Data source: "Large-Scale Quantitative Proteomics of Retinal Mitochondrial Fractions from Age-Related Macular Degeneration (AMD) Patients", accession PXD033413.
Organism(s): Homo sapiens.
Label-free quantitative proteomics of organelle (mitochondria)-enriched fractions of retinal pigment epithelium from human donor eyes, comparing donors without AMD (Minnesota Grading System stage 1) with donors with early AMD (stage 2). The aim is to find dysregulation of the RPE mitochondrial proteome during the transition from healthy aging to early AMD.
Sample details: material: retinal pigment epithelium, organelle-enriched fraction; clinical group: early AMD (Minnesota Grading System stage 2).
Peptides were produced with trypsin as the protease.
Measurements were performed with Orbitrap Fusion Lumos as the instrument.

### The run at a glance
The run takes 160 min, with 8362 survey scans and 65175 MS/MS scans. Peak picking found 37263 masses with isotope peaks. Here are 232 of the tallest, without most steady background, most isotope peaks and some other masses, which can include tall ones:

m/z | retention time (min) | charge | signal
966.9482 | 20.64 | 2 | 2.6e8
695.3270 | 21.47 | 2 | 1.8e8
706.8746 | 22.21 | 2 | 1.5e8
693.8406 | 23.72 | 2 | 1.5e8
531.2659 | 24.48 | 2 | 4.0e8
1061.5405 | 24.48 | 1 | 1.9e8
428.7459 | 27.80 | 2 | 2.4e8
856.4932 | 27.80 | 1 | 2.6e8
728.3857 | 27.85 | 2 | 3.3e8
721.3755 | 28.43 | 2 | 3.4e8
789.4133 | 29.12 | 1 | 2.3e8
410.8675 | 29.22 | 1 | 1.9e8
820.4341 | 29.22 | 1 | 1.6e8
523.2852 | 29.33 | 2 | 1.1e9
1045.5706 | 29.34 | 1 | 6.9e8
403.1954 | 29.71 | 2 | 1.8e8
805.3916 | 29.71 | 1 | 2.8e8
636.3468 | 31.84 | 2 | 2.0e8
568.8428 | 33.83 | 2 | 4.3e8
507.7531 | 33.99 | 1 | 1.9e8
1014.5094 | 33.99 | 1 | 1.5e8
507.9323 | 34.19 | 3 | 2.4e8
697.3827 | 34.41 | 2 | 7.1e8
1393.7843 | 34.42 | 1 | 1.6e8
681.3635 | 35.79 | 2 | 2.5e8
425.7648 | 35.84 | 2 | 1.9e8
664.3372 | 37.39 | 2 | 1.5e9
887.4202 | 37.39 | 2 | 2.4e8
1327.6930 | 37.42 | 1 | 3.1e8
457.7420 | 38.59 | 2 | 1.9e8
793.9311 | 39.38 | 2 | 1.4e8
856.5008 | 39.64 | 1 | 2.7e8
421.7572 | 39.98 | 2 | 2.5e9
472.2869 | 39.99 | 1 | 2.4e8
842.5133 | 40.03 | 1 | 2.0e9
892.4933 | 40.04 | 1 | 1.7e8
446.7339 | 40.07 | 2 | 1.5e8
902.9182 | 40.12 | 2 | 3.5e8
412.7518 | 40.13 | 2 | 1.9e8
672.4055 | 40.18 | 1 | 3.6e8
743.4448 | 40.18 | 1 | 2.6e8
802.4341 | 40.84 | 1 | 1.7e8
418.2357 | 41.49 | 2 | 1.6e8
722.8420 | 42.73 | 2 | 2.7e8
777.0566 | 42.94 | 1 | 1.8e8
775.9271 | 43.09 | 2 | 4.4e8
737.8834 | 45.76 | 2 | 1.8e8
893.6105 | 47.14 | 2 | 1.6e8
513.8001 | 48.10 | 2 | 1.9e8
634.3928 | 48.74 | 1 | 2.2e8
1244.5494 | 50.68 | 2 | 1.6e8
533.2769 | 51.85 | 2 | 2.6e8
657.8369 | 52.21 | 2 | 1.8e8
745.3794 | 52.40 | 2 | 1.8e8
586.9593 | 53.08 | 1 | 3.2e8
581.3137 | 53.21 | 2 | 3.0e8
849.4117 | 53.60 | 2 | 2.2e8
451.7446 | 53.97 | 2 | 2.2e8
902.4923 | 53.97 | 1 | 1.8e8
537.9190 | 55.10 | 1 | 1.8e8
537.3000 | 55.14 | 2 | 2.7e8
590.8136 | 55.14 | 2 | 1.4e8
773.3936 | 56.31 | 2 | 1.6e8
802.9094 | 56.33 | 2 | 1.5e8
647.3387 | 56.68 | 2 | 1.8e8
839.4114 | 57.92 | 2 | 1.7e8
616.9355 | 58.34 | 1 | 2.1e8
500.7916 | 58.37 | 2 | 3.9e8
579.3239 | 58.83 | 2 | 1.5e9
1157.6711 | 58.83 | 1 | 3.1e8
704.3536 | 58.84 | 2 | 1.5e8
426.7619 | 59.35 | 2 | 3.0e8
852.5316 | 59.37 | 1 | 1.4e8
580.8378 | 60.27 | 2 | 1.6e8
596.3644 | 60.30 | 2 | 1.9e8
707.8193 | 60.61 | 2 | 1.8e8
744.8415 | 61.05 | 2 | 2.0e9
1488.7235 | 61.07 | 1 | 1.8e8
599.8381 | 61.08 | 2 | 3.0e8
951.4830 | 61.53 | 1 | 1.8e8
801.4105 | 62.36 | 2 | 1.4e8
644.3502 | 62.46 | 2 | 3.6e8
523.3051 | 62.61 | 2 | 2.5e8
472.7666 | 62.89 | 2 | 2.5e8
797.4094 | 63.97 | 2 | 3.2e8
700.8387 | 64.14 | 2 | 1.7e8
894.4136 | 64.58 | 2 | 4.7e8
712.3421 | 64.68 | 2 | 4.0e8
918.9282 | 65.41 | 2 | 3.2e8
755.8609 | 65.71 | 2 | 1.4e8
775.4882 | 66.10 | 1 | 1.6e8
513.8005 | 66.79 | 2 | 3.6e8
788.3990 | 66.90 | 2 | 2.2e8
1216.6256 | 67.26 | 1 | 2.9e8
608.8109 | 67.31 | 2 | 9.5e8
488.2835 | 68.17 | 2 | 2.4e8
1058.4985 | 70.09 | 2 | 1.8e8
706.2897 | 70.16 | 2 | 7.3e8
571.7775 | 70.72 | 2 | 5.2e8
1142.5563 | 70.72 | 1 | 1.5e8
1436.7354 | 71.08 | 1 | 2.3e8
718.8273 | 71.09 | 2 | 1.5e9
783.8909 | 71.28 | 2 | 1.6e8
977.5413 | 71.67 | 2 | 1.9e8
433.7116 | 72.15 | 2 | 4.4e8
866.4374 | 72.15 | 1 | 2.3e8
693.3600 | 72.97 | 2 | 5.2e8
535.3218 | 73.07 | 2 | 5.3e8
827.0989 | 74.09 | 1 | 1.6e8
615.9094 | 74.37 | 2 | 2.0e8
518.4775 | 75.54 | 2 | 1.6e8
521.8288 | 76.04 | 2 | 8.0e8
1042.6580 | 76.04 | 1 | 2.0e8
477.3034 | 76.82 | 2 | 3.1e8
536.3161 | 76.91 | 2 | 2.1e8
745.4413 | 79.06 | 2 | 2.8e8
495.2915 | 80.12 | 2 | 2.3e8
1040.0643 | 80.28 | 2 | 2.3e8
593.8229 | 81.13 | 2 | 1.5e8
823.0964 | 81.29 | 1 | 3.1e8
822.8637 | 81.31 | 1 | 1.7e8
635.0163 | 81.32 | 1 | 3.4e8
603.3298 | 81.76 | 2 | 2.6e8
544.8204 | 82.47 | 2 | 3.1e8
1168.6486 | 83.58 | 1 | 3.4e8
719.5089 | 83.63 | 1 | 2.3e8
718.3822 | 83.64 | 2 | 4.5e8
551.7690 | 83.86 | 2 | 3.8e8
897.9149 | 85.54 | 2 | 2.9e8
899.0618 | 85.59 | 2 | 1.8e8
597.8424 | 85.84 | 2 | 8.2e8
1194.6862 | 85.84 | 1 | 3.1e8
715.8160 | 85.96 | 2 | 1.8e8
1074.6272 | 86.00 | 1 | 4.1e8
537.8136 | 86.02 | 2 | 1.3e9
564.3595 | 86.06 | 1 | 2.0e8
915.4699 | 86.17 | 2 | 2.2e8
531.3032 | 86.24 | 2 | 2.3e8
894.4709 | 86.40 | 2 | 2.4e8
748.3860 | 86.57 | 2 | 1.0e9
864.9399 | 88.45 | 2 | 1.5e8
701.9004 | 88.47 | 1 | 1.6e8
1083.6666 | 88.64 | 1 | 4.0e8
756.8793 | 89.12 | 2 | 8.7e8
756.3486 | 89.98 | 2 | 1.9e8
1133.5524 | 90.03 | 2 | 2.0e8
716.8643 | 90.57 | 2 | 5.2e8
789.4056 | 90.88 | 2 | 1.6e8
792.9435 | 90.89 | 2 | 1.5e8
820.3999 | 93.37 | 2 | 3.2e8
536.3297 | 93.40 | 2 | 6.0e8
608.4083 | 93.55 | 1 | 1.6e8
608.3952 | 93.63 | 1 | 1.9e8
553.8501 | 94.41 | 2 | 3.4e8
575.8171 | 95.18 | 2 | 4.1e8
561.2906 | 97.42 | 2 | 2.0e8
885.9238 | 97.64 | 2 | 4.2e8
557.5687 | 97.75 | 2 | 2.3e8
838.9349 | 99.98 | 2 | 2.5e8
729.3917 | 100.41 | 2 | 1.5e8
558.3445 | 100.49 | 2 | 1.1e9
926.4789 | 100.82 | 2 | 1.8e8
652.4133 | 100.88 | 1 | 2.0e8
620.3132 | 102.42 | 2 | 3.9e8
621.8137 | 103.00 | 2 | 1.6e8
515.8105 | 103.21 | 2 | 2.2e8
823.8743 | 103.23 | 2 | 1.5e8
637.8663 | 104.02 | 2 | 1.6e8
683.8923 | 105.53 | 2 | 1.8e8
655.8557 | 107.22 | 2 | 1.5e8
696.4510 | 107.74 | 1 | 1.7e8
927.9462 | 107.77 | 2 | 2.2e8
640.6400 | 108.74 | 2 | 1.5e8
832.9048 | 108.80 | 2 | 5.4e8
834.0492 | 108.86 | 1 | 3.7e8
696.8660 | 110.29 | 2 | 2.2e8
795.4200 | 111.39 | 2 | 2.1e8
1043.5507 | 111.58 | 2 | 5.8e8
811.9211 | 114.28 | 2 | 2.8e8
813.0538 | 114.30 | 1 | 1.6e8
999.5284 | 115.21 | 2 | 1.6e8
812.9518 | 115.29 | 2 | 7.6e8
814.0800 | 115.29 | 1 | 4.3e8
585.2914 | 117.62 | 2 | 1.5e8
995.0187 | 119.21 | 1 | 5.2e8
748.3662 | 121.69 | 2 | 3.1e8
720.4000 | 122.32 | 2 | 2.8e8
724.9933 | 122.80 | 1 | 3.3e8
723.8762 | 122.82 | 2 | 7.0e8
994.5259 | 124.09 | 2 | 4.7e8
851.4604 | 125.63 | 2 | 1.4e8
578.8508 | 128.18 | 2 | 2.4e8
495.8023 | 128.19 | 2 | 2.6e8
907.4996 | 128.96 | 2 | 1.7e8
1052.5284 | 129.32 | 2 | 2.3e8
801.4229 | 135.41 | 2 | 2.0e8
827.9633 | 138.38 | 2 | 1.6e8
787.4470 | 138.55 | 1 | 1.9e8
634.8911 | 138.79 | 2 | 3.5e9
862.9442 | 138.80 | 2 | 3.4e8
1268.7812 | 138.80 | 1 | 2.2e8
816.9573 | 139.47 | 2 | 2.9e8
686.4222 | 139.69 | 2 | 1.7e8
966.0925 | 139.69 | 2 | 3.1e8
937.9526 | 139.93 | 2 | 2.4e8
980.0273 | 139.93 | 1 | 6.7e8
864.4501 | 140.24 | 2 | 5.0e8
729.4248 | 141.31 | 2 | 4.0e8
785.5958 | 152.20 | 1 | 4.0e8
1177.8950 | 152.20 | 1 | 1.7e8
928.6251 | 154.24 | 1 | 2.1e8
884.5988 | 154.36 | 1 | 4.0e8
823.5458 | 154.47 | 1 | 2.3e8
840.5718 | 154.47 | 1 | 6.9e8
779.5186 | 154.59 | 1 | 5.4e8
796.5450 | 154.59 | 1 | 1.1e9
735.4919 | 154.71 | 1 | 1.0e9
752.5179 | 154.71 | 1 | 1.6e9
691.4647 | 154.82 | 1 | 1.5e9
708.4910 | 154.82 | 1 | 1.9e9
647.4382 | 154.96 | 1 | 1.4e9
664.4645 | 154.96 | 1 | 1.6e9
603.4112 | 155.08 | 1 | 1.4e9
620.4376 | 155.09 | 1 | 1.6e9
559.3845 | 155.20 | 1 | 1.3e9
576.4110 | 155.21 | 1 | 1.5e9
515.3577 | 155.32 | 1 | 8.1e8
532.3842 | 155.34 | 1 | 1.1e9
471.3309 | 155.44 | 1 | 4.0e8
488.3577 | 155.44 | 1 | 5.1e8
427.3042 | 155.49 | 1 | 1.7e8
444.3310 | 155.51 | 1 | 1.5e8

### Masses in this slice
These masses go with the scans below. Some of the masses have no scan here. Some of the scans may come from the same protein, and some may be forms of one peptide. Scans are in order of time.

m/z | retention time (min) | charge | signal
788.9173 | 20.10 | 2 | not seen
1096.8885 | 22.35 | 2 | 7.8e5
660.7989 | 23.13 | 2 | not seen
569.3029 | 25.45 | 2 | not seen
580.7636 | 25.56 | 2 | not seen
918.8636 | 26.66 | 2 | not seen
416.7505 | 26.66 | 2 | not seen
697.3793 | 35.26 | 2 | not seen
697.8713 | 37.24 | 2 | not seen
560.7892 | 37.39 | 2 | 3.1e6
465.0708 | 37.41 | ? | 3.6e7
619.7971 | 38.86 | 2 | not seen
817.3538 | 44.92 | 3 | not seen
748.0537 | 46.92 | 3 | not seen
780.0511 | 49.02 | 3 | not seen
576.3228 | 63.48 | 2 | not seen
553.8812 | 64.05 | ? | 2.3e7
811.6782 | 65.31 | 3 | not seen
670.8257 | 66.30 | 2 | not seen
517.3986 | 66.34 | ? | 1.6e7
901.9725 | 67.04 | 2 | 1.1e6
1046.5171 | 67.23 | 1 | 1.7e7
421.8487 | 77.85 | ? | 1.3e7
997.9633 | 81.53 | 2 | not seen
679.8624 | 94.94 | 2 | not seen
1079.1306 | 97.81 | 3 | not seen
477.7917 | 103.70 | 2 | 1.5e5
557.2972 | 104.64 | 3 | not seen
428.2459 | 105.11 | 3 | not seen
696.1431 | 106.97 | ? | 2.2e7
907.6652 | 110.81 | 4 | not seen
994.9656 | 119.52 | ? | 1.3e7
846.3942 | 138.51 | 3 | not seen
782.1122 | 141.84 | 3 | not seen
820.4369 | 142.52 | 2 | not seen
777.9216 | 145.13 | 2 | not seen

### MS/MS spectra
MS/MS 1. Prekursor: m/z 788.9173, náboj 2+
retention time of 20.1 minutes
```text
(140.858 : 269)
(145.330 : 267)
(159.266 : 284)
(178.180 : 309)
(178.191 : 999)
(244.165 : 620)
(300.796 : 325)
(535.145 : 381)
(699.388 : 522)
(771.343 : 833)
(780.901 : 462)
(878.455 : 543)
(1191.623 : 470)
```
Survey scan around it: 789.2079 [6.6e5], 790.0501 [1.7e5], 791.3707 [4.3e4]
Peak annotations:
ion	m/z
y6	699.388
b9	878.455
b12	1191.623
Ranked matches:
1) AVPGGQRPDNAKPNR, probability 60%
Protein: Solute carrier family 38 member 10 (SLC38A10, Q9HBR0), if the peptide is right

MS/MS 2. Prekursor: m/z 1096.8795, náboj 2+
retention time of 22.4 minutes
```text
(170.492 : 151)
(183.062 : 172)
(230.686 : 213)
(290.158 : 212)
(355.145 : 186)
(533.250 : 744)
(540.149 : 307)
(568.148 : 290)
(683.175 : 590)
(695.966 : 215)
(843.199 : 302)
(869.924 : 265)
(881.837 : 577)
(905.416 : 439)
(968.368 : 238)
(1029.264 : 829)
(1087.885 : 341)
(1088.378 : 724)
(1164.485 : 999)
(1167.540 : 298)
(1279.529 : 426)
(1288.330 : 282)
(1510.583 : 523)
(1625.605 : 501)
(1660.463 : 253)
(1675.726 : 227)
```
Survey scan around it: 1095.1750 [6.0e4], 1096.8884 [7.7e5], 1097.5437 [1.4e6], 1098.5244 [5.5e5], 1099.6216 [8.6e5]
Peak annotations:
ion	m/z
y4	533.250
y7	905.416
y10	1164.485
y11	1279.529
y13	1510.583
y14	1625.605
y15²⁺	881.837
b5	568.148
b6	683.175
b7	843.199
b9	1029.264
b12	1288.330
a5	540.149
p-H2O²⁺	1087.885
p-NH3²⁺	1088.378
Ranked matches:
1) C(pyrocam)DGDHDC(cam)ADGSDEKDC(cam)TPR, probability 35%
Protein: Prolow-density lipoprotein receptor-related protein 1 (LRP1, Q07954), if the peptide is right

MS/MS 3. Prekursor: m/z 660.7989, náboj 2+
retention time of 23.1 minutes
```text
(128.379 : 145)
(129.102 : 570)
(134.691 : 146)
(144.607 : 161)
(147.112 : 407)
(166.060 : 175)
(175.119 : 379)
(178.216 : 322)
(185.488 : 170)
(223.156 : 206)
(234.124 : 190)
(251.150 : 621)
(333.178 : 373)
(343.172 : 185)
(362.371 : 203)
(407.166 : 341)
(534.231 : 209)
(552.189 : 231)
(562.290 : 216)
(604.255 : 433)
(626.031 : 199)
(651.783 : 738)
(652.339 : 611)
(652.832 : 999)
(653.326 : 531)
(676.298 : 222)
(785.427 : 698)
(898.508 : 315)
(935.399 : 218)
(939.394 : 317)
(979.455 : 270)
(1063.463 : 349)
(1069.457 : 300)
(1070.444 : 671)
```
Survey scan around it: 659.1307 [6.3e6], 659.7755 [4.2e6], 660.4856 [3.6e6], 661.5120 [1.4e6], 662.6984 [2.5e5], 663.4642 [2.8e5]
Peak annotations: no assignments
Ranked matches: no confident match

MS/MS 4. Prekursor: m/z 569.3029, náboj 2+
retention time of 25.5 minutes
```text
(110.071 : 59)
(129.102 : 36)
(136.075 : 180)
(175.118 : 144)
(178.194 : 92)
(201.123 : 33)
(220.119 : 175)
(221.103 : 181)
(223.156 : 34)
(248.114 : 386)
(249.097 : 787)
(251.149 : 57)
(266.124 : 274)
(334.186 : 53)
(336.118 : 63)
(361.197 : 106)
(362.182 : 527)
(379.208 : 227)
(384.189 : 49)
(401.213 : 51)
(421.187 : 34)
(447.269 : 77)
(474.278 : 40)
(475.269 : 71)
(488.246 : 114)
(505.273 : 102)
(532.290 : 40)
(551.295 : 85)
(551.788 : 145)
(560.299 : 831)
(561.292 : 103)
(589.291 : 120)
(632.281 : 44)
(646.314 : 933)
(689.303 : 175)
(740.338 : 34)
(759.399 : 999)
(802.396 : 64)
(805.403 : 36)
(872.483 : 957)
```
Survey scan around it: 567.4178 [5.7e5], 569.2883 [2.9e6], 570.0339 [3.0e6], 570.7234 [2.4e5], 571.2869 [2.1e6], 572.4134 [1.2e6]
Peak annotations:
ion	m/z
y1	175.118
y3	401.213
y4	488.246
y5	589.291
y6	646.314
y7	759.399
y8	872.483
y9²⁺	505.273
b2	266.124
b3	379.208
y3-NH3	384.189
b2-H2O	248.114
b2-NH3	249.097
b3-H2O	361.197
b3-NH3	362.182
b4-H2O	474.278
b4-NH3	475.269
b5-NH3	532.290
p-H2O²⁺	560.299
internal HL-CO	223.156
internal HL	251.149
imm(H)	110.071
Ranked matches:
1) QHLLGTSPER, probability 99%
Protein: Protein THEM6 (THEM6, Q8WUY1)

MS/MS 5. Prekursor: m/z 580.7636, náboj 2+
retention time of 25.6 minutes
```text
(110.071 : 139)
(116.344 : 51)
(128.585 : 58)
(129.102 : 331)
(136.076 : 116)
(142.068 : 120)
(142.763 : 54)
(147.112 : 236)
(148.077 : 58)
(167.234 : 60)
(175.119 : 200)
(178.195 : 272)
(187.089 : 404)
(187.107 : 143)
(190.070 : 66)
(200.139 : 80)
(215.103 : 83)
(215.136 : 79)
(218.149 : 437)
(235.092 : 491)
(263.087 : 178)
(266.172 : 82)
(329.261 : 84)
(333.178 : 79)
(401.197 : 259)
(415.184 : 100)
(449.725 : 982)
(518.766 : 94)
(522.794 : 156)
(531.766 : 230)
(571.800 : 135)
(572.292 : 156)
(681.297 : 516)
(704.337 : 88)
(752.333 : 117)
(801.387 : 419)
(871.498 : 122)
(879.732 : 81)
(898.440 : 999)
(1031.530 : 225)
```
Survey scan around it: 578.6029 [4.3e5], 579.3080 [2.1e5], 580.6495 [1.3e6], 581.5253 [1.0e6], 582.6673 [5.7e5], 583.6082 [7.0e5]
Peak annotations:
ion	m/z
y1	147.112
y2	218.149
y3	333.178
y6	704.337
y7	801.387
y7²⁺	401.197
y8	898.440
y8²⁺	449.725
b2	263.087
y1-H2O	129.102
y2-H2O	200.139
a2	235.092
internal PPAHYD	681.297
imm(H)	110.071
imm(Y)	136.076
Ranked matches:
1) MMPPAHYDAK, probability 99%
Protein: Annexin A6 (ANXA6, P08133)

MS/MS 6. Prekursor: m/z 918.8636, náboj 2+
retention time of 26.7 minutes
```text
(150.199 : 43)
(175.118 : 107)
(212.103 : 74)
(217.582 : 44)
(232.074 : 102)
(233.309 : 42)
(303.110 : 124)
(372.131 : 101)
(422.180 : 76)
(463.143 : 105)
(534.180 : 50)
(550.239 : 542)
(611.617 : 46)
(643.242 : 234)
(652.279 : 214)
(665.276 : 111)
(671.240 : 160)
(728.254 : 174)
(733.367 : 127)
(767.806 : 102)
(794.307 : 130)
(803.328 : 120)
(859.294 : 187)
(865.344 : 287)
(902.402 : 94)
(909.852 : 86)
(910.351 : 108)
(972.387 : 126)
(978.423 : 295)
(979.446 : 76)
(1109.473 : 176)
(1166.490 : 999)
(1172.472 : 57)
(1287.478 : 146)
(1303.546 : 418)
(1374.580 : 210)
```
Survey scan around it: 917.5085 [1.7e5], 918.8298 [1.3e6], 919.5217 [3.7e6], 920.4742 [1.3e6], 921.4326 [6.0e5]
Peak annotations:
ion	m/z
y1	175.118
y3	422.180
y5	550.239
y6	665.276
y7	794.307
y8	865.344
y9	978.423
y10	1109.473
y11	1166.490
y12	1303.546
y12²⁺	652.279
y13	1374.580
y14²⁺	767.806
y15²⁺	803.328
b2	232.074
b3	303.110
b4	463.143
b5	534.180
b6	671.240
b7	728.254
b8	859.294
b9	972.387
b11	1172.472
b12	1287.478
a6	643.242
p-H2O²⁺	909.852
p-NH3²⁺	910.351
Ranked matches:
1) AC(cam)AC(cam)AHGMLAEDGASC(cam)R, probability 99%
Protein: Prolow-density lipoprotein receptor-related protein 1 (LRP1, Q07954)

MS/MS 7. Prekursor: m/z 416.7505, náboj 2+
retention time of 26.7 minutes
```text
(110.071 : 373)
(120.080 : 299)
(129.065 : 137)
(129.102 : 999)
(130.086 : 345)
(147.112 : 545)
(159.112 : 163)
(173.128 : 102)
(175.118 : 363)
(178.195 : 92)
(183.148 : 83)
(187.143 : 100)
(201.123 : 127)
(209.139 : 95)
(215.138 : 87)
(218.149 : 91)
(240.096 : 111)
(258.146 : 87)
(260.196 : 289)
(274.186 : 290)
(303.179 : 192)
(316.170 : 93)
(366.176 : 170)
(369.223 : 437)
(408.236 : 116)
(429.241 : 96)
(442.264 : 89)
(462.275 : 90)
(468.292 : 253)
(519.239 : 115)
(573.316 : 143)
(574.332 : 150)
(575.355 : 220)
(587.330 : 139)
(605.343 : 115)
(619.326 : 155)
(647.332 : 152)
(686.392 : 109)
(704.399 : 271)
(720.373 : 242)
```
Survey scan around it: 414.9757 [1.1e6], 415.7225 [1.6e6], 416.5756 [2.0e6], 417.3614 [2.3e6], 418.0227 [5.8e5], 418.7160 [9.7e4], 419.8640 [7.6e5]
Peak annotations:
ion	m/z
y1	147.112
y2	260.196
y4	462.275
y5	575.355
y6	704.399
b2	258.146
b4	442.264
b5	573.316
b6	686.392
y1-H2O	129.102
y1-NH3	130.086
p-NH3²⁺	408.236
internal IAM	316.170
Ranked matches:
1) KEIAMIK, probability 98%
Protein: Acyl-CoA dehydrogenase family member 11 (ACAD11, Q709F0) (or a close relative)

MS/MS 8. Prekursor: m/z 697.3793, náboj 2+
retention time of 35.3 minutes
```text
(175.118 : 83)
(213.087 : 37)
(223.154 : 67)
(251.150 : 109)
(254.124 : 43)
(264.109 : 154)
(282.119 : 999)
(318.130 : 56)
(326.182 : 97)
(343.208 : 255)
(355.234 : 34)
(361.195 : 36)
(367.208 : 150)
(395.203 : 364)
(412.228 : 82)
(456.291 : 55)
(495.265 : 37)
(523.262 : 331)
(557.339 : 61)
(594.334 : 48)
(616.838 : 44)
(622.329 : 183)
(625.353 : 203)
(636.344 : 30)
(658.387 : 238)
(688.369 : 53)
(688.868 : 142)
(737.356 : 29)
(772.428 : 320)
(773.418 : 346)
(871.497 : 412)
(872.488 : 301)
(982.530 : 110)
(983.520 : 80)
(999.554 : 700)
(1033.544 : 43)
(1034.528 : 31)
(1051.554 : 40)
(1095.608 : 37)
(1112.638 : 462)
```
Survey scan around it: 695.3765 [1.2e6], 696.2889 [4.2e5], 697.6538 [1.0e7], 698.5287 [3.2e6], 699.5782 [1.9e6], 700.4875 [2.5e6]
Peak annotations:
ion	m/z
y1	175.118
y3	343.208
y4	456.291
y5	557.339
y6	658.387
y7	772.428
y8	871.497
y9	999.554
y10	1112.638
y11²⁺	625.353
b3	282.119
b4	395.203
b5	523.262
b6	622.329
b10	1051.554
y3-NH3	326.182
y9-NH3	982.530
y10-NH3	1095.608
y11-NH3²⁺	616.838
b3-H2O	264.109
b10-H2O	1033.544
b10-NH3	1034.528
a3	254.124
a4	367.208
a5	495.265
a6	594.334
p-H2O²⁺	688.369
p-NH3²⁺	688.868
internal HL-CO	223.154
internal HL	251.150
Ranked matches:
1) SGHLQVNTTLPAR, probability 99%
Protein: RPE-retinal G protein-coupled receptor (RGR, P47804)

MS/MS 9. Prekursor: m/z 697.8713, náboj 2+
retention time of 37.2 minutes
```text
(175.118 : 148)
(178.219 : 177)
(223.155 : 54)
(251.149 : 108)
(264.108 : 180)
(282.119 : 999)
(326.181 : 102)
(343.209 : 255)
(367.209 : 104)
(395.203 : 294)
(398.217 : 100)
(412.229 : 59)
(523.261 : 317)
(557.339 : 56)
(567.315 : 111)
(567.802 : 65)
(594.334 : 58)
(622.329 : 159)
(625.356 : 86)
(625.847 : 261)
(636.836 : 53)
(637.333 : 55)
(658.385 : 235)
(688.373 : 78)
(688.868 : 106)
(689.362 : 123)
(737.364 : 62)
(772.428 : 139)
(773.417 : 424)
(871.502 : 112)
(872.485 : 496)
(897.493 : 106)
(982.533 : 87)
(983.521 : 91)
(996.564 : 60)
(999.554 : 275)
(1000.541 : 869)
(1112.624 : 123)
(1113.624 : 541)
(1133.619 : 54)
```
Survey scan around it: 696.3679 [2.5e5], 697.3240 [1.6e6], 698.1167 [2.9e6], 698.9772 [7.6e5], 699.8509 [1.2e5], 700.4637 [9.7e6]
Compared with scan 8, the neutral mass is about 0.98 Da heavier. Recurring here: scan 8's b3, b4, b5, b6, y1, y3, y5 and y6. Moved by the same mass, divided by the ion's charge: that scan's y7 to 773.417, y8 to 872.485, y9 to 1000.541, y10 to 1113.624, y11²⁺ to 625.847.
Peak annotations:
ion	m/z
y1	175.118
y3	343.209
y5	557.339
y6	658.385
y7	773.417
y8	872.485
y9	1000.541
y10	1113.624
y11²⁺	625.847
b3	282.119
b4	395.203
b5	523.261
b6	622.329
b7	737.364
y3-NH3	326.181
y9-H2O	982.533
y9-NH3	983.521
b3-H2O	264.108
a4	367.209
a6	594.334
p-H2O²⁺	688.868
p-NH3²⁺	689.362
internal HL-CO	223.155
internal HL	251.149
Ranked matches:
1) SGHLQVN(deam)TTLPAR, probability 99%
Protein: RPE-retinal G protein-coupled receptor (RGR, P47804)

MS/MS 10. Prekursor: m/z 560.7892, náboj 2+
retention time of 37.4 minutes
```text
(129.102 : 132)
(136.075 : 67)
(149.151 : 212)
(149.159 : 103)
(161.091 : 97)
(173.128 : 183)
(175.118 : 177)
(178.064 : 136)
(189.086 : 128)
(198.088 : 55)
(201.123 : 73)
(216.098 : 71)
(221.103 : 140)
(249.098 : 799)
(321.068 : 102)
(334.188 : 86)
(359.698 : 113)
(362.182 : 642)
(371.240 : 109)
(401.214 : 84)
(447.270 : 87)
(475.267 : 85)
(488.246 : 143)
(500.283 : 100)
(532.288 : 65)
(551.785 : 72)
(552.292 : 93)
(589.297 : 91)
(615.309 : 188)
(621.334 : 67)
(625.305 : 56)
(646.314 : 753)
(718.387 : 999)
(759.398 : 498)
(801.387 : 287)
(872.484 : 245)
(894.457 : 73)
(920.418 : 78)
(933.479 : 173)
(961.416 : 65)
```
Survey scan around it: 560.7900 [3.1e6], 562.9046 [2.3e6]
Compared with scan 4, the neutral mass is about 17.03 Da lighter. Shared peaks include that scan's y1, y3, y4, y5, y6, y7 and y8. Moved by the same mass: that scan's b2 to 249.098, b3 to 362.182.
Peak annotations:
ion	m/z
y1	175.118
y3	401.214
y4	488.246
y5	589.297
y6	646.314
y7	759.398
y8	872.484
b2	249.098
b3	362.182
b4	475.267
b5	532.288
a2	221.103
a3	334.188
a4	447.270
p-H2O²⁺	551.785
internal TS-CO	161.091
internal TS	189.086
Ranked matches:
1) (pyro)-QHLLGTSPER, probability 99%
Protein: Protein THEM6 (THEM6, Q8WUY1)

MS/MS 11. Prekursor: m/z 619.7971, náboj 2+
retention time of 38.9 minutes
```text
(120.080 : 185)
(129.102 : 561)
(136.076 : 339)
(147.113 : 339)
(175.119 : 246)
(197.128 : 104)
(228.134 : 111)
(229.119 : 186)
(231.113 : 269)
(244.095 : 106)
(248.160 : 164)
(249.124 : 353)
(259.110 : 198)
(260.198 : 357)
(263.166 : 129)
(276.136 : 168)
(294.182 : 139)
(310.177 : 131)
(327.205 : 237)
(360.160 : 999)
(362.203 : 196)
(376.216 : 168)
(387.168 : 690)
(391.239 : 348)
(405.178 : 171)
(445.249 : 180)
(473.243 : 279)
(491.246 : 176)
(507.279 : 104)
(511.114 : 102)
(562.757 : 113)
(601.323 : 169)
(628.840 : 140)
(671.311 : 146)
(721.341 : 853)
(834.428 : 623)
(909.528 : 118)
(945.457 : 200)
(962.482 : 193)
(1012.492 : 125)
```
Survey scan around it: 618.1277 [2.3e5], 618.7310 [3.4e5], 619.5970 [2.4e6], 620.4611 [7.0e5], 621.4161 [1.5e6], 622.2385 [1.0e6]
Peak annotations:
ion	m/z
y1	147.113
y2	248.160
y3	362.203
y4	491.246
y6	721.341
y7	834.428
y8	962.482
b3	405.178
y1-H2O	129.102
y4-H2O	473.243
y8-NH3	945.457
b2-H2O	259.110
b3-H2O	387.168
a2	249.124
internal EN	244.095
internal FQ	276.136
imm(F)	120.080
Ranked matches:
1) EFQLTEENTK, probability 99%
Protein: Poly(A) RNA polymerase, mitochondrial (MTPAP, Q9NVV4)

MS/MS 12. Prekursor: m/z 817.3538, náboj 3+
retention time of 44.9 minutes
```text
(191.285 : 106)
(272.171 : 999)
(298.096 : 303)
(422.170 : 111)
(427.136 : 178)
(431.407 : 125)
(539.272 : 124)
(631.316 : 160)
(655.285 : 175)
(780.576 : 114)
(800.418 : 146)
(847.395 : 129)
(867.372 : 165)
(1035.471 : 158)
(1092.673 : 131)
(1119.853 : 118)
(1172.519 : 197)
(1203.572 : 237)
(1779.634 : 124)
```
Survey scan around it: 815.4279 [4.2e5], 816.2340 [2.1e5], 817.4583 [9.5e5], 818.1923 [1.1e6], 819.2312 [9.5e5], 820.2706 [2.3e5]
Peak annotations:
ion	m/z
y2	272.171
b2	298.096
b3	427.136
Ranked matches:
1) C(cam)HEFVTFSC(cam)PGADKGPASDDPR, probability 60%
Protein: Protein kinase C beta type (PRKCB, P05771), if the peptide is right

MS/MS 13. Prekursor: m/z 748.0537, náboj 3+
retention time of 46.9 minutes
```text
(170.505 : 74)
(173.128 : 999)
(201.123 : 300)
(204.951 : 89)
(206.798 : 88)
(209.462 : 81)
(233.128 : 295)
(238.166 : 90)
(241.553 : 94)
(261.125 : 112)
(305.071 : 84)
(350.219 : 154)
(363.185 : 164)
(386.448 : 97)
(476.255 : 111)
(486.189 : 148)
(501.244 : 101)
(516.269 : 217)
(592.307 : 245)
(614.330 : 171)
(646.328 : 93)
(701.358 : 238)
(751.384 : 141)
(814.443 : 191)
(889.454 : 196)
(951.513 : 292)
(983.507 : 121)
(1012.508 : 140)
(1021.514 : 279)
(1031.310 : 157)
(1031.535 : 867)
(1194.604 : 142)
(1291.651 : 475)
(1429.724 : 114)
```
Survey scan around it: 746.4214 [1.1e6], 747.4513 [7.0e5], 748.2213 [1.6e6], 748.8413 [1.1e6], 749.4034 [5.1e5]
Peak annotations:
ion	m/z
y3	363.185
y9	1031.535
y9²⁺	516.269
y10	1194.604
y11	1291.651
y11²⁺	646.328
y15²⁺	889.454
y17²⁺	1021.514
b2	201.123
b6	701.358
b7	814.443
b8	951.513
b8²⁺	476.255
y17-H2O²⁺	1012.508
a2	173.128
internal PY-CO	233.128
internal PY	261.125
internal HVL	350.219
internal VYTH	501.244
Ranked matches:
1) TVYTHVLHPYPTQITQSEK, probability 90%
Protein: Dolichyl-diphosphooligosaccharide--protein glycosyltransferase subunit 1 (RPN1, P04843)

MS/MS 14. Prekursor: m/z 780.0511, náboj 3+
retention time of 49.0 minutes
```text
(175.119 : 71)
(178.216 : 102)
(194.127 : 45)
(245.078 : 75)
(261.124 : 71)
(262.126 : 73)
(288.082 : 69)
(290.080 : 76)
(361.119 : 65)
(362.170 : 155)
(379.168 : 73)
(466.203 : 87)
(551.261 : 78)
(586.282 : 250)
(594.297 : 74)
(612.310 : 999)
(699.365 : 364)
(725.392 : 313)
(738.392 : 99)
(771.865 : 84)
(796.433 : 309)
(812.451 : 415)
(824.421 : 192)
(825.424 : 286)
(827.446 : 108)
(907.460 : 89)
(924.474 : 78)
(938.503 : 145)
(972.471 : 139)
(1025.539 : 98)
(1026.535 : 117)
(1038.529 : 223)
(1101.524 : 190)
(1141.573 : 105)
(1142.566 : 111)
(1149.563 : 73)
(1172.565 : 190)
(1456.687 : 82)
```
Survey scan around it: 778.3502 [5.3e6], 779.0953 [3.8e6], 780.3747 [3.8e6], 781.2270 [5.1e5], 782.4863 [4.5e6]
Peak annotations:
ion	m/z
y6	612.310
y7	725.392
y8	796.433
y10	1038.529
b6	586.282
b7	699.365
b8	812.451
b9	972.471
b10	1101.524
b10²⁺	551.261
b11	1172.565
b14²⁺	771.865
y6-H2O	594.297
y9-NH3	907.460
y11-NH3	1149.563
internal DDG	288.082
internal C(cam)E	290.080
internal C(cam)EA	361.119
internal PSGHS	466.203
Ranked matches:
1) KDDGGIIIC(cam)EAQNQALPSGHSK, probability 99%
Protein: Cell adhesion molecule 4 (CADM4, Q8NFZ8)

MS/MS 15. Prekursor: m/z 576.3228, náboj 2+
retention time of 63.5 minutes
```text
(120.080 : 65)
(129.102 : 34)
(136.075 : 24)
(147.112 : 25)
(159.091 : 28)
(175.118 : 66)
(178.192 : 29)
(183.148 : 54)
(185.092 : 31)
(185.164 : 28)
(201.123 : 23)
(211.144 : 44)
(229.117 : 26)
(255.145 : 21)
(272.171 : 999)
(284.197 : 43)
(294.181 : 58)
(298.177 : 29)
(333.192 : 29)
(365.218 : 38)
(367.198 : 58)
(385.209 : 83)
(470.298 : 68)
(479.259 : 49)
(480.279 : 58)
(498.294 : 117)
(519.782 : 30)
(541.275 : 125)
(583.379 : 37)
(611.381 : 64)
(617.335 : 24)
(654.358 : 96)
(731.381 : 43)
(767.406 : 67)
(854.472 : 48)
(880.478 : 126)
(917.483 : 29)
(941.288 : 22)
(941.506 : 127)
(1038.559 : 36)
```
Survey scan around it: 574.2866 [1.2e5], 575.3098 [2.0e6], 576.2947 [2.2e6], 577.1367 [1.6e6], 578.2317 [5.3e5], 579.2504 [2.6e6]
Peak annotations:
ion	m/z
y1	175.118
y2	272.171
y5	541.275
y6	654.358
y8	854.472
y9	941.506
y10	1038.559
y10²⁺	519.782
b2	211.144
b3	298.177
b4	385.209
b5	498.294
b6	611.381
b9	880.478
y2-NH3	255.145
b4-H2O	367.198
b5-H2O	480.279
a2	183.148
a5	470.298
a6	583.379
internal PS	185.092
internal SL	201.123
internal LLG	284.197
Ranked matches:
1) LPSSLLGPDPR, probability 99%
Protein: LEM domain-containing protein 2 (LEMD2, Q8NC56)

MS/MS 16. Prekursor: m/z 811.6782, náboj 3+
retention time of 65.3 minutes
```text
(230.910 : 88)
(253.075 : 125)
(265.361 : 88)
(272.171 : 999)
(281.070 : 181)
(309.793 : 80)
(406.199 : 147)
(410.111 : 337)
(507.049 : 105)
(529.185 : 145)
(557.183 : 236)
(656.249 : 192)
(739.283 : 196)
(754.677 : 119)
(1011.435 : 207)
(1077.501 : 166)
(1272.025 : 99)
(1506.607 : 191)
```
Peak annotations:
ion	m/z
y2	272.171
b2	281.070
b3	410.111
b4	557.183
b5	656.249
b6-H2O	739.283
a2	253.075
a4	529.185
Ranked matches:
1) C(pyrocam)HEFVTFSC(cam)PGADKGPASDDPR, probability 40%
Protein: Protein kinase C beta type (PRKCB, P05771), if the peptide is right

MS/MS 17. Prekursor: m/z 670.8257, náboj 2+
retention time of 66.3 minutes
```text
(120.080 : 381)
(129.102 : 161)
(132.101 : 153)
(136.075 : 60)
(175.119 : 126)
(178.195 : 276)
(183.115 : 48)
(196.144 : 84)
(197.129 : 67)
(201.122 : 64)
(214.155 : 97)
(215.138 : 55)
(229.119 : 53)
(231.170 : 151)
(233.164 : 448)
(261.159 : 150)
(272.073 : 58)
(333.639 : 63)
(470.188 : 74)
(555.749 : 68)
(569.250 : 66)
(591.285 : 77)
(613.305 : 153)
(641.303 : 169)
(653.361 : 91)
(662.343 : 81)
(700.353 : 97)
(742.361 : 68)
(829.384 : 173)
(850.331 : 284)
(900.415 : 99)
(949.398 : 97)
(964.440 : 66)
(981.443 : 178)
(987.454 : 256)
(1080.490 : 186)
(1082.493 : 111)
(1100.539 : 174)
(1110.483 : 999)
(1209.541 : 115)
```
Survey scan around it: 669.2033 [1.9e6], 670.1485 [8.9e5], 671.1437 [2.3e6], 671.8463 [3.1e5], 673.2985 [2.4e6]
Peak annotations:
ion	m/z
y1	132.101
y2	231.170
y7	700.353
y10	1080.490
b2	261.159
b5	641.303
b9	981.443
b10	1110.483
b10²⁺	555.749
b11	1209.541
a2	233.164
a5	613.305
a10	1082.493
internal EV-CO	201.122
internal EV	229.119
internal PGGEE	470.188
imm(F)	120.080
Ranked matches:
1) FLNEHPGGEEVL, probability 80%
Protein: Cytochrome b5 type B (CYB5B, O43169), if the peptide is right

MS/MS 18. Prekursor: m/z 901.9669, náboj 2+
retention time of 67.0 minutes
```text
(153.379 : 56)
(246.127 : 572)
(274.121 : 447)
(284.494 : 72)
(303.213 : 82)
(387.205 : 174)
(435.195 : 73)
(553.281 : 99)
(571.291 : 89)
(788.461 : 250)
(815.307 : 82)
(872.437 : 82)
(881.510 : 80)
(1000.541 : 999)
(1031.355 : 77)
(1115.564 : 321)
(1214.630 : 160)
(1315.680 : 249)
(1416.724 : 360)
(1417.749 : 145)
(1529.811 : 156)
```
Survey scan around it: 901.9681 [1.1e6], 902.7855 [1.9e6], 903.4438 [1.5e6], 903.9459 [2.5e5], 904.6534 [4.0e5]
Peak annotations:
ion	m/z
y2	303.213
y7	788.461
y9	1000.541
y10	1115.564
y11	1214.630
y12	1315.680
y13	1416.724
y14	1529.811
b2	274.121
b3	387.205
b5-H2O	571.291
a2	246.127
Ranked matches:
1) C(cam)ILTTVDPDTGVIDRK, probability 99%
Protein: Mitochondrial amidoxime reducing component 2 (MTARC2, Q969Z3)

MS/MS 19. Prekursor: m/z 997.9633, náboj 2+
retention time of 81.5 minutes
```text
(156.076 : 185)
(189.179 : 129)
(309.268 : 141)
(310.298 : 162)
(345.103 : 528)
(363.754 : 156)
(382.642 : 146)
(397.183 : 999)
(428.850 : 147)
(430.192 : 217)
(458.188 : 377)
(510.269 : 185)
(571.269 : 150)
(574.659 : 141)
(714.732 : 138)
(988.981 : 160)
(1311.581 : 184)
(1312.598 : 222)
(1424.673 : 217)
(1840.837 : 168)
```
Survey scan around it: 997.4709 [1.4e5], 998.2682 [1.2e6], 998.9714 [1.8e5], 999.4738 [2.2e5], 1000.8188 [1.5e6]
Peak annotations:
ion	m/z
y1	156.076
y4	397.183
y5	510.269
y12	1311.581
y13	1424.673
b4	345.103
b5	458.188
b6	571.269
a5	430.192
Ranked matches:
1) DDGGIIIC(cam)EAQNQALPSGH, probability 90%
Protein: Cell adhesion molecule 4 (CADM4, Q8NFZ8)

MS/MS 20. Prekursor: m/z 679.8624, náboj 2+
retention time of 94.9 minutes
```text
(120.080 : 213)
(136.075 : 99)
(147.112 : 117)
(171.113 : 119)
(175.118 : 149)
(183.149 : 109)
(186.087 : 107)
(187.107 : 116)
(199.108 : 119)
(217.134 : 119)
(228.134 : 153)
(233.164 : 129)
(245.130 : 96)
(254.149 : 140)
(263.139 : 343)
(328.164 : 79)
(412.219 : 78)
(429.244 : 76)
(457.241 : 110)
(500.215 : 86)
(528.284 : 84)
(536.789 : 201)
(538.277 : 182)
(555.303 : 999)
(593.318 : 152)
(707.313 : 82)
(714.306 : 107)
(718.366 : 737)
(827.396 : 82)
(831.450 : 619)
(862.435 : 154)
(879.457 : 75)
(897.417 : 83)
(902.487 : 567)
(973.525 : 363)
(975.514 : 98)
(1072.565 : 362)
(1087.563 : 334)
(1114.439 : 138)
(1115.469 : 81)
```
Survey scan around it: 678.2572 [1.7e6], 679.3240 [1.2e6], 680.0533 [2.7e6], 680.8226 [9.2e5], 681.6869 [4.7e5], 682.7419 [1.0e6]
Peak annotations:
ion	m/z
y1	175.118
y4	555.303
y5	718.366
y6	831.450
y7	902.487
y8	973.525
y9	1087.563
b5	457.241
y4-NH3	538.277
b3-H2O	254.149
a5	429.244
internal NA	186.087
internal LN	228.134
imm(Y)	136.075
Ranked matches:
1) ASLNAALYPPWR, probability 99%
Protein: Rod outer segment membrane protein 1 (ROM1, Q03395)

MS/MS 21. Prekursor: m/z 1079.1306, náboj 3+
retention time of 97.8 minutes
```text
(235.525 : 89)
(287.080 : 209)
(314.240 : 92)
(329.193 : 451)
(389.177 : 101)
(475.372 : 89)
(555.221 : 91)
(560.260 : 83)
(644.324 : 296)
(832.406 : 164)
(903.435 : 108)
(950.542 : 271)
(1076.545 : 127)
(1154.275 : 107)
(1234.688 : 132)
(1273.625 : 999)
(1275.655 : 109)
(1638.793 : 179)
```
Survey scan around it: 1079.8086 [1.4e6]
Peak annotations:
ion	m/z
y6	644.324
y8	832.406
y9	903.435
y13	1273.625
Ranked matches:
1) NNFDTEEYC(cam)MAVC(cam)GSAIPTTAASTPDAVDK, probability 60%
Protein: Isoform L-APP733 of Amyloid-beta precursor protein (APP, P05067-7) (or a close relative), if the peptide is right

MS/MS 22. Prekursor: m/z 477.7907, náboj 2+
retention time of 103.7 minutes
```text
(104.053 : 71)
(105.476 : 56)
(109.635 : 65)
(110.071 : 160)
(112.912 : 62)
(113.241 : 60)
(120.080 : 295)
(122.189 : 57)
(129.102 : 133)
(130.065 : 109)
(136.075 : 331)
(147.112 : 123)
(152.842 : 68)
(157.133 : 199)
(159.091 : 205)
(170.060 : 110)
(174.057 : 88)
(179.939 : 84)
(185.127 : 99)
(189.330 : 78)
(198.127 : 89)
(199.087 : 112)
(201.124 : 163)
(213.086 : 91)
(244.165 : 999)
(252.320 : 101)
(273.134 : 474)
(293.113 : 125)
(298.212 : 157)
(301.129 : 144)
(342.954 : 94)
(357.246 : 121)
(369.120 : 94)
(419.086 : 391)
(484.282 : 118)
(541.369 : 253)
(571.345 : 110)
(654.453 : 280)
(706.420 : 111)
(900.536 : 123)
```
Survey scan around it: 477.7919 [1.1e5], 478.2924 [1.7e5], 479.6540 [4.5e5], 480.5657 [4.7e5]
Peak annotations:
ion	m/z
y1	147.112
y2	244.165
y3	357.246
y5	541.369
y6	654.453
b2	301.129
y1-H2O	129.102
a2	273.134
internal IAL	298.212
imm(W)	159.091
Ranked matches:
1) NWIALIPK, probability 99%
Protein: RING finger protein 150 (RNF150, Q9ULK6)

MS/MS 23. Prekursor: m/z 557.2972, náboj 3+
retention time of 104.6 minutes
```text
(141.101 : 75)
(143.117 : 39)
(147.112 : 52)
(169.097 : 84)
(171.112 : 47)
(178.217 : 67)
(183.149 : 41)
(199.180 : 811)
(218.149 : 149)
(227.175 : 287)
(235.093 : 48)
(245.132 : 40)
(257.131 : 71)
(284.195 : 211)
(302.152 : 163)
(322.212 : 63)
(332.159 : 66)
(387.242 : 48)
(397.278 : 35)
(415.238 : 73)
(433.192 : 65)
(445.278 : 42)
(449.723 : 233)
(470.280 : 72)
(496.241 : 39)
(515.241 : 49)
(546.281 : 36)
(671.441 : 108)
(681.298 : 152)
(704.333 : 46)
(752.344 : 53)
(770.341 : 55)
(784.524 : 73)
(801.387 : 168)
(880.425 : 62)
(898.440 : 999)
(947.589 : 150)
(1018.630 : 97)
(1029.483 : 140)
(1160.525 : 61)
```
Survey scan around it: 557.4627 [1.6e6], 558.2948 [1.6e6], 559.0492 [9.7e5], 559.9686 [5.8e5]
Against scan 5, the neutral mass is about 509.36 Da heavier. The peaks in common include that scan's y1, y2, y6, y7, y8 and y8²⁺.
Peak annotations:
ion	m/z
y1	147.112
y2	218.149
y4	496.241
y6	704.333
y7	801.387
y8	898.440
y8²⁺	449.723
y9	1029.483
y9²⁺	515.241
y10	1160.525
b2	227.175
b4	397.278
y8-H2O	880.425
a2	199.180
internal PA-CO	141.101
internal LG-CO	143.117
internal PA	169.097
internal LG	171.112
internal LM	245.132
internal ILG	284.195
internal GLM	302.152
internal LGLM	415.238
internal GLMM	433.192
internal PPAHYD	681.298
Ranked matches:
1) LILGLMMPPAHYDAK, probability 99%
Protein: Annexin A6 (ANXA6, P08133)

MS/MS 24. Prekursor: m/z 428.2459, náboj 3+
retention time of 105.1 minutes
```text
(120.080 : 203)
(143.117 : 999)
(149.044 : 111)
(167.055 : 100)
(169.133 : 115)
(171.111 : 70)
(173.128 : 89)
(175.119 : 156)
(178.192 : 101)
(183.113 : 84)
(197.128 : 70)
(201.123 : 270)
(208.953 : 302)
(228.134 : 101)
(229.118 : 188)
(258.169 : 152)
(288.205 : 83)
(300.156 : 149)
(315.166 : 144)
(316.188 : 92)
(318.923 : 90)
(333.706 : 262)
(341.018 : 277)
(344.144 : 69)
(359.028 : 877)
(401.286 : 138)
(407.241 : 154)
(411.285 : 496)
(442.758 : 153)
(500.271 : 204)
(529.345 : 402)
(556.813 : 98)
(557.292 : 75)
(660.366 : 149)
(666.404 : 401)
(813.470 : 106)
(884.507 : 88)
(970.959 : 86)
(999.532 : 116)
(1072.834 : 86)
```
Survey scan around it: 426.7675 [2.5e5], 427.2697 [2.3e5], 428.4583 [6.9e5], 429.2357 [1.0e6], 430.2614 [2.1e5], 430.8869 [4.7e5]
Peak annotations:
ion	m/z
y1	175.119
y2	288.205
y3	401.286
y4	529.345
y5	666.404
y5²⁺	333.706
y6	813.470
y6²⁺	407.241
y7	884.507
y7²⁺	442.758
y8	999.532
y8²⁺	500.271
y9²⁺	556.813
b2	171.111
a2	143.117
internal ID-CO	201.123
internal ID	229.118
internal IDA	300.156
imm(F)	120.080
Ranked matches:
1) GIIDAFHQIIR, probability 99%
Protein: Peroxisomal membrane protein PMP34 (SLC25A17, O43808)

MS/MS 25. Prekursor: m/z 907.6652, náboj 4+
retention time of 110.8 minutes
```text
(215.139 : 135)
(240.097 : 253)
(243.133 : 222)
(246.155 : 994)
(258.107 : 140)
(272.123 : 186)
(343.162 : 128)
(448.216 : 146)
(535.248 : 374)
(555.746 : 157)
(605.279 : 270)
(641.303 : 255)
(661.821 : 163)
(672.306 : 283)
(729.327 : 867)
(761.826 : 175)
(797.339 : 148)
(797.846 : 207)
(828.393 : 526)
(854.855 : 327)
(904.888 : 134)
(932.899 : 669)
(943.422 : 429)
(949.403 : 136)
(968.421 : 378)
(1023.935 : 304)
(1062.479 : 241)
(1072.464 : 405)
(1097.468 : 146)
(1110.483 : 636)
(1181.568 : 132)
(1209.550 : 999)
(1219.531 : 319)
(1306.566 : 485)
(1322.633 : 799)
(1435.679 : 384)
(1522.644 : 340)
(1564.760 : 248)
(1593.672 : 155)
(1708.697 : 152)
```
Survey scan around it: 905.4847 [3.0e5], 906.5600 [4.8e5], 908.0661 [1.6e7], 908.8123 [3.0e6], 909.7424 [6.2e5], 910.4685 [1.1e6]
Peak annotations:
ion	m/z
y2	246.155
y4	448.216
y5	535.248
y6	672.306
y7	729.327
y8	828.393
y9	943.422
y10	1072.464
y11	1219.531
y12	1306.566
y14	1522.644
y14²⁺	761.826
y15	1593.672
y15²⁺	797.339
y16	1708.697
y16²⁺	854.855
y18²⁺	932.899
y19²⁺	968.421
b5	641.303
b10	1110.483
b10²⁺	555.746
b11	1209.550
b11²⁺	605.279
b12	1322.633
b12²⁺	661.821
b14	1564.760
y20-NH3²⁺	1023.935
internal LE-CO	215.139
internal EQ-H2O	240.097
internal LE	243.133
internal EQ	258.107
internal GVD	272.123
internal AGVD	343.162
y15²⁺+i	797.846
Ranked matches:
1) FLNEHPGGEEVLLEQAGVDASESFEDVGHSSDAR, probability 99%
Protein: Cytochrome b5 type B (CYB5B, O43169)

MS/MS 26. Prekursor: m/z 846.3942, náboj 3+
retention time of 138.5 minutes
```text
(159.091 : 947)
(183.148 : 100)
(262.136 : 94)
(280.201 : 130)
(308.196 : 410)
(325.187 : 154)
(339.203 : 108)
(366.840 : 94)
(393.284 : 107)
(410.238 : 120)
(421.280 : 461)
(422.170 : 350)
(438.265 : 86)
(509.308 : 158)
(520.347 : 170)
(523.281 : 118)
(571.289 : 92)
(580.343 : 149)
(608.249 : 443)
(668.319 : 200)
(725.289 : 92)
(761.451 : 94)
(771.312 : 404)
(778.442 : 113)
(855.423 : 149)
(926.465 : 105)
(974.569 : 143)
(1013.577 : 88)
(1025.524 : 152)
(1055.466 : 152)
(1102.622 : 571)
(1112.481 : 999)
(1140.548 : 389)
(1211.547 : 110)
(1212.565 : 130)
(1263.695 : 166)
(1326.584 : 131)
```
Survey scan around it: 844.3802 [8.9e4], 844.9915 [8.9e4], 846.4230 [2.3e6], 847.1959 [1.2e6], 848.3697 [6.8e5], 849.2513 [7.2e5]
Peak annotations:
ion	m/z
y2	262.136
y3	422.170
y4	608.249
y5	771.312
y8	1055.466
y9	1112.481
y10	1211.547
b9	855.423
b10	926.465
b11	1025.524
b12	1140.548
imm(W)	159.091
Ranked matches:
1) TGLSNPDGLAVDWVGGNLYWC(cam)DK, probability 99%
Protein: Prolow-density lipoprotein receptor-related protein 1 (LRP1, Q07954)

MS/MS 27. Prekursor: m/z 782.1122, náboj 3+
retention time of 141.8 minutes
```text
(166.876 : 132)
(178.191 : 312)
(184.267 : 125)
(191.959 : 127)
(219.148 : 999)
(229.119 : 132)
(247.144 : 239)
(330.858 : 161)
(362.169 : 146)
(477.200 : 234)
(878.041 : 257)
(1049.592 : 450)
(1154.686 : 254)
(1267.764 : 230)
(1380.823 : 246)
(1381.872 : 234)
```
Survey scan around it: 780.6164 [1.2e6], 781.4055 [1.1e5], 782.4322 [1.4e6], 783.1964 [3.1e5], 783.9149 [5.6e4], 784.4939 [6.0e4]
Peak annotations:
ion	m/z
y11	1154.686
y12	1267.764
y16²⁺	878.041
y19²⁺	1049.592
b2	247.144
b3	362.169
b4	477.200
a2	219.148
internal DL	229.119
Ranked matches:
1) FVDDLFQVILSTSRPVPLAVK, probability 90%
Protein: Plexin-B1 (PLXNB1, O43157)

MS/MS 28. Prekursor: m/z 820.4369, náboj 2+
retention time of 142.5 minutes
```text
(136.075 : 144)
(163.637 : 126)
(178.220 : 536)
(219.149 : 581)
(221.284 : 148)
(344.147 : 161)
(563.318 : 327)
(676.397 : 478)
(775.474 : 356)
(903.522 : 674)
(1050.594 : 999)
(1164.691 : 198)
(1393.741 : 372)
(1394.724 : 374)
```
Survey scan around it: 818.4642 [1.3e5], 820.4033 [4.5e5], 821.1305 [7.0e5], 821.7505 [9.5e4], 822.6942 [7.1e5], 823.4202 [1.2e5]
Peak annotations:
ion	m/z
y5	563.318
y6	676.397
y7	775.474
y8	903.522
y9	1050.594
y12	1393.741
a2	219.149
internal DDL	344.147
Ranked matches:
1) FVDDLFQVILSTSR, probability 90%
Protein: Plexin-B1 (PLXNB1, O43157)

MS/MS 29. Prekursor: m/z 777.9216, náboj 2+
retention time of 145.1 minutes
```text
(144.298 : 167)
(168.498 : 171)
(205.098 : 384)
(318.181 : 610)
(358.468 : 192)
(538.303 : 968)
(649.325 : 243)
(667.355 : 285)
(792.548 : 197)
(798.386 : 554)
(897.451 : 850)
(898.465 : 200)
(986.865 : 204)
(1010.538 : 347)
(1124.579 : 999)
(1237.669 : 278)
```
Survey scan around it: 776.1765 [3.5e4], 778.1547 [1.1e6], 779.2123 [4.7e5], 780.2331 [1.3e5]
Peak annotations:
ion	m/z
y4	538.303
y6	798.386
y7	897.451
y8	1010.538
y9	1124.579
y10	1237.669
b2	205.098
b3	318.181
Ranked matches:
1) FGLLNIVMEPFFK, probability 99%
Protein: Dihydroxyacetone phosphate acyltransferase (GNPAT, O15228)

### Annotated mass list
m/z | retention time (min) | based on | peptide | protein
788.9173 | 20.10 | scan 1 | AVPGGQRPDNAKPNR (uncertain) | SLC38A10, if the peptide is right
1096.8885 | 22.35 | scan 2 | C(pyrocam)DGDHDC(cam)ADGSDEKDC(cam)TPR (only a guess) | LRP1, if the peptide is right
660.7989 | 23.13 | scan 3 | unknown | -
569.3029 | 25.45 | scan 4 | QHLLGTSPER | THEM6
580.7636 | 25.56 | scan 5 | MMPPAHYDAK | ANXA6
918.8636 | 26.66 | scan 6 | AC(cam)AC(cam)AHGMLAEDGASC(cam)R | LRP1
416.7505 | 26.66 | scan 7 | KEIAMIK | ACAD11 (or a close relative)
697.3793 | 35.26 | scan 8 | SGHLQVNTTLPAR | RGR
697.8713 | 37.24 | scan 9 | SGHLQVN(deam)TTLPAR | RGR
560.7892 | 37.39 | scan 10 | (pyro)-QHLLGTSPER | THEM6
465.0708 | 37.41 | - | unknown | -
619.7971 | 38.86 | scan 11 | EFQLTEENTK | MTPAP
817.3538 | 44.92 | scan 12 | C(cam)HEFVTFSC(cam)PGADKGPASDDPR (uncertain) | PRKCB, if the peptide is right
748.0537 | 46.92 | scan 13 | TVYTHVLHPYPTQITQSEK | RPN1
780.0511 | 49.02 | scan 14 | KDDGGIIIC(cam)EAQNQALPSGHSK | CADM4
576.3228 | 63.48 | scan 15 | LPSSLLGPDPR | LEMD2
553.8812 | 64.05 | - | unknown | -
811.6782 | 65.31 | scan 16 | C(pyrocam)HEFVTFSC(cam)PGADKGPASDDPR (only a guess) | PRKCB, if the peptide is right
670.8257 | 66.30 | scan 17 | FLNEHPGGEEVL (uncertain) | CYB5B, if the peptide is right
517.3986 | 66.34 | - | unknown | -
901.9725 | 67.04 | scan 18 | C(cam)ILTTVDPDTGVIDRK | MTARC2
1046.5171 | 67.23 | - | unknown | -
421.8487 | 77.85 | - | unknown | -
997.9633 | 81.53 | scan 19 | DDGGIIIC(cam)EAQNQALPSGH | CADM4
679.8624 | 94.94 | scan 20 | ASLNAALYPPWR | ROM1
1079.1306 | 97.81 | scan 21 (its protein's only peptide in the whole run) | NNFDTEEYC(cam)MAVC(cam)GSAIPTTAASTPDAVDK (uncertain) | APP (or a close relative), if the peptide is right (rests on one peptide)
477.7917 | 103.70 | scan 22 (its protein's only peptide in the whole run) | NWIALIPK | RNF150 (rests on one peptide)
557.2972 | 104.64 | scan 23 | LILGLMMPPAHYDAK | ANXA6
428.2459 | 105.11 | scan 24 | GIIDAFHQIIR | SLC25A17
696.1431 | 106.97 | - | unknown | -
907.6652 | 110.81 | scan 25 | FLNEHPGGEEVLLEQAGVDASESFEDVGHSSDAR | CYB5B
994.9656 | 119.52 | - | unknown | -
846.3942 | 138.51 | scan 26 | TGLSNPDGLAVDWVGGNLYWC(cam)DK | LRP1
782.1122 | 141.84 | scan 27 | FVDDLFQVILSTSRPVPLAVK | PLXNB1
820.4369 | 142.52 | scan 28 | FVDDLFQVILSTSR | PLXNB1
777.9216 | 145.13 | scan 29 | FGLLNIVMEPFFK | GNPAT

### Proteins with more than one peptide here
- Scans 5 and 23: 2 peptides of Annexin A6 (ANXA6, P08133). These scans cover residues 428-442 of its 673 residues.
- Scans 6 and 26: 2 peptides of Prolow-density lipoprotein receptor-related protein 1 (LRP1, Q07954). These scans cover residues 2179-2195 and 3099-3121 of its 4544 residues. Scan 2 may belong here too.
- Scans 14 and 19: 2 peptides of Cell adhesion molecule 4 (CADM4, Q8NFZ8). These scans cover residues 191-212 of its 388 residues.
- Scans 27 and 28: 2 peptides of Plexin-B1 (PLXNB1, O43157). These scans cover residues 1932-1952 of its 2135 residues.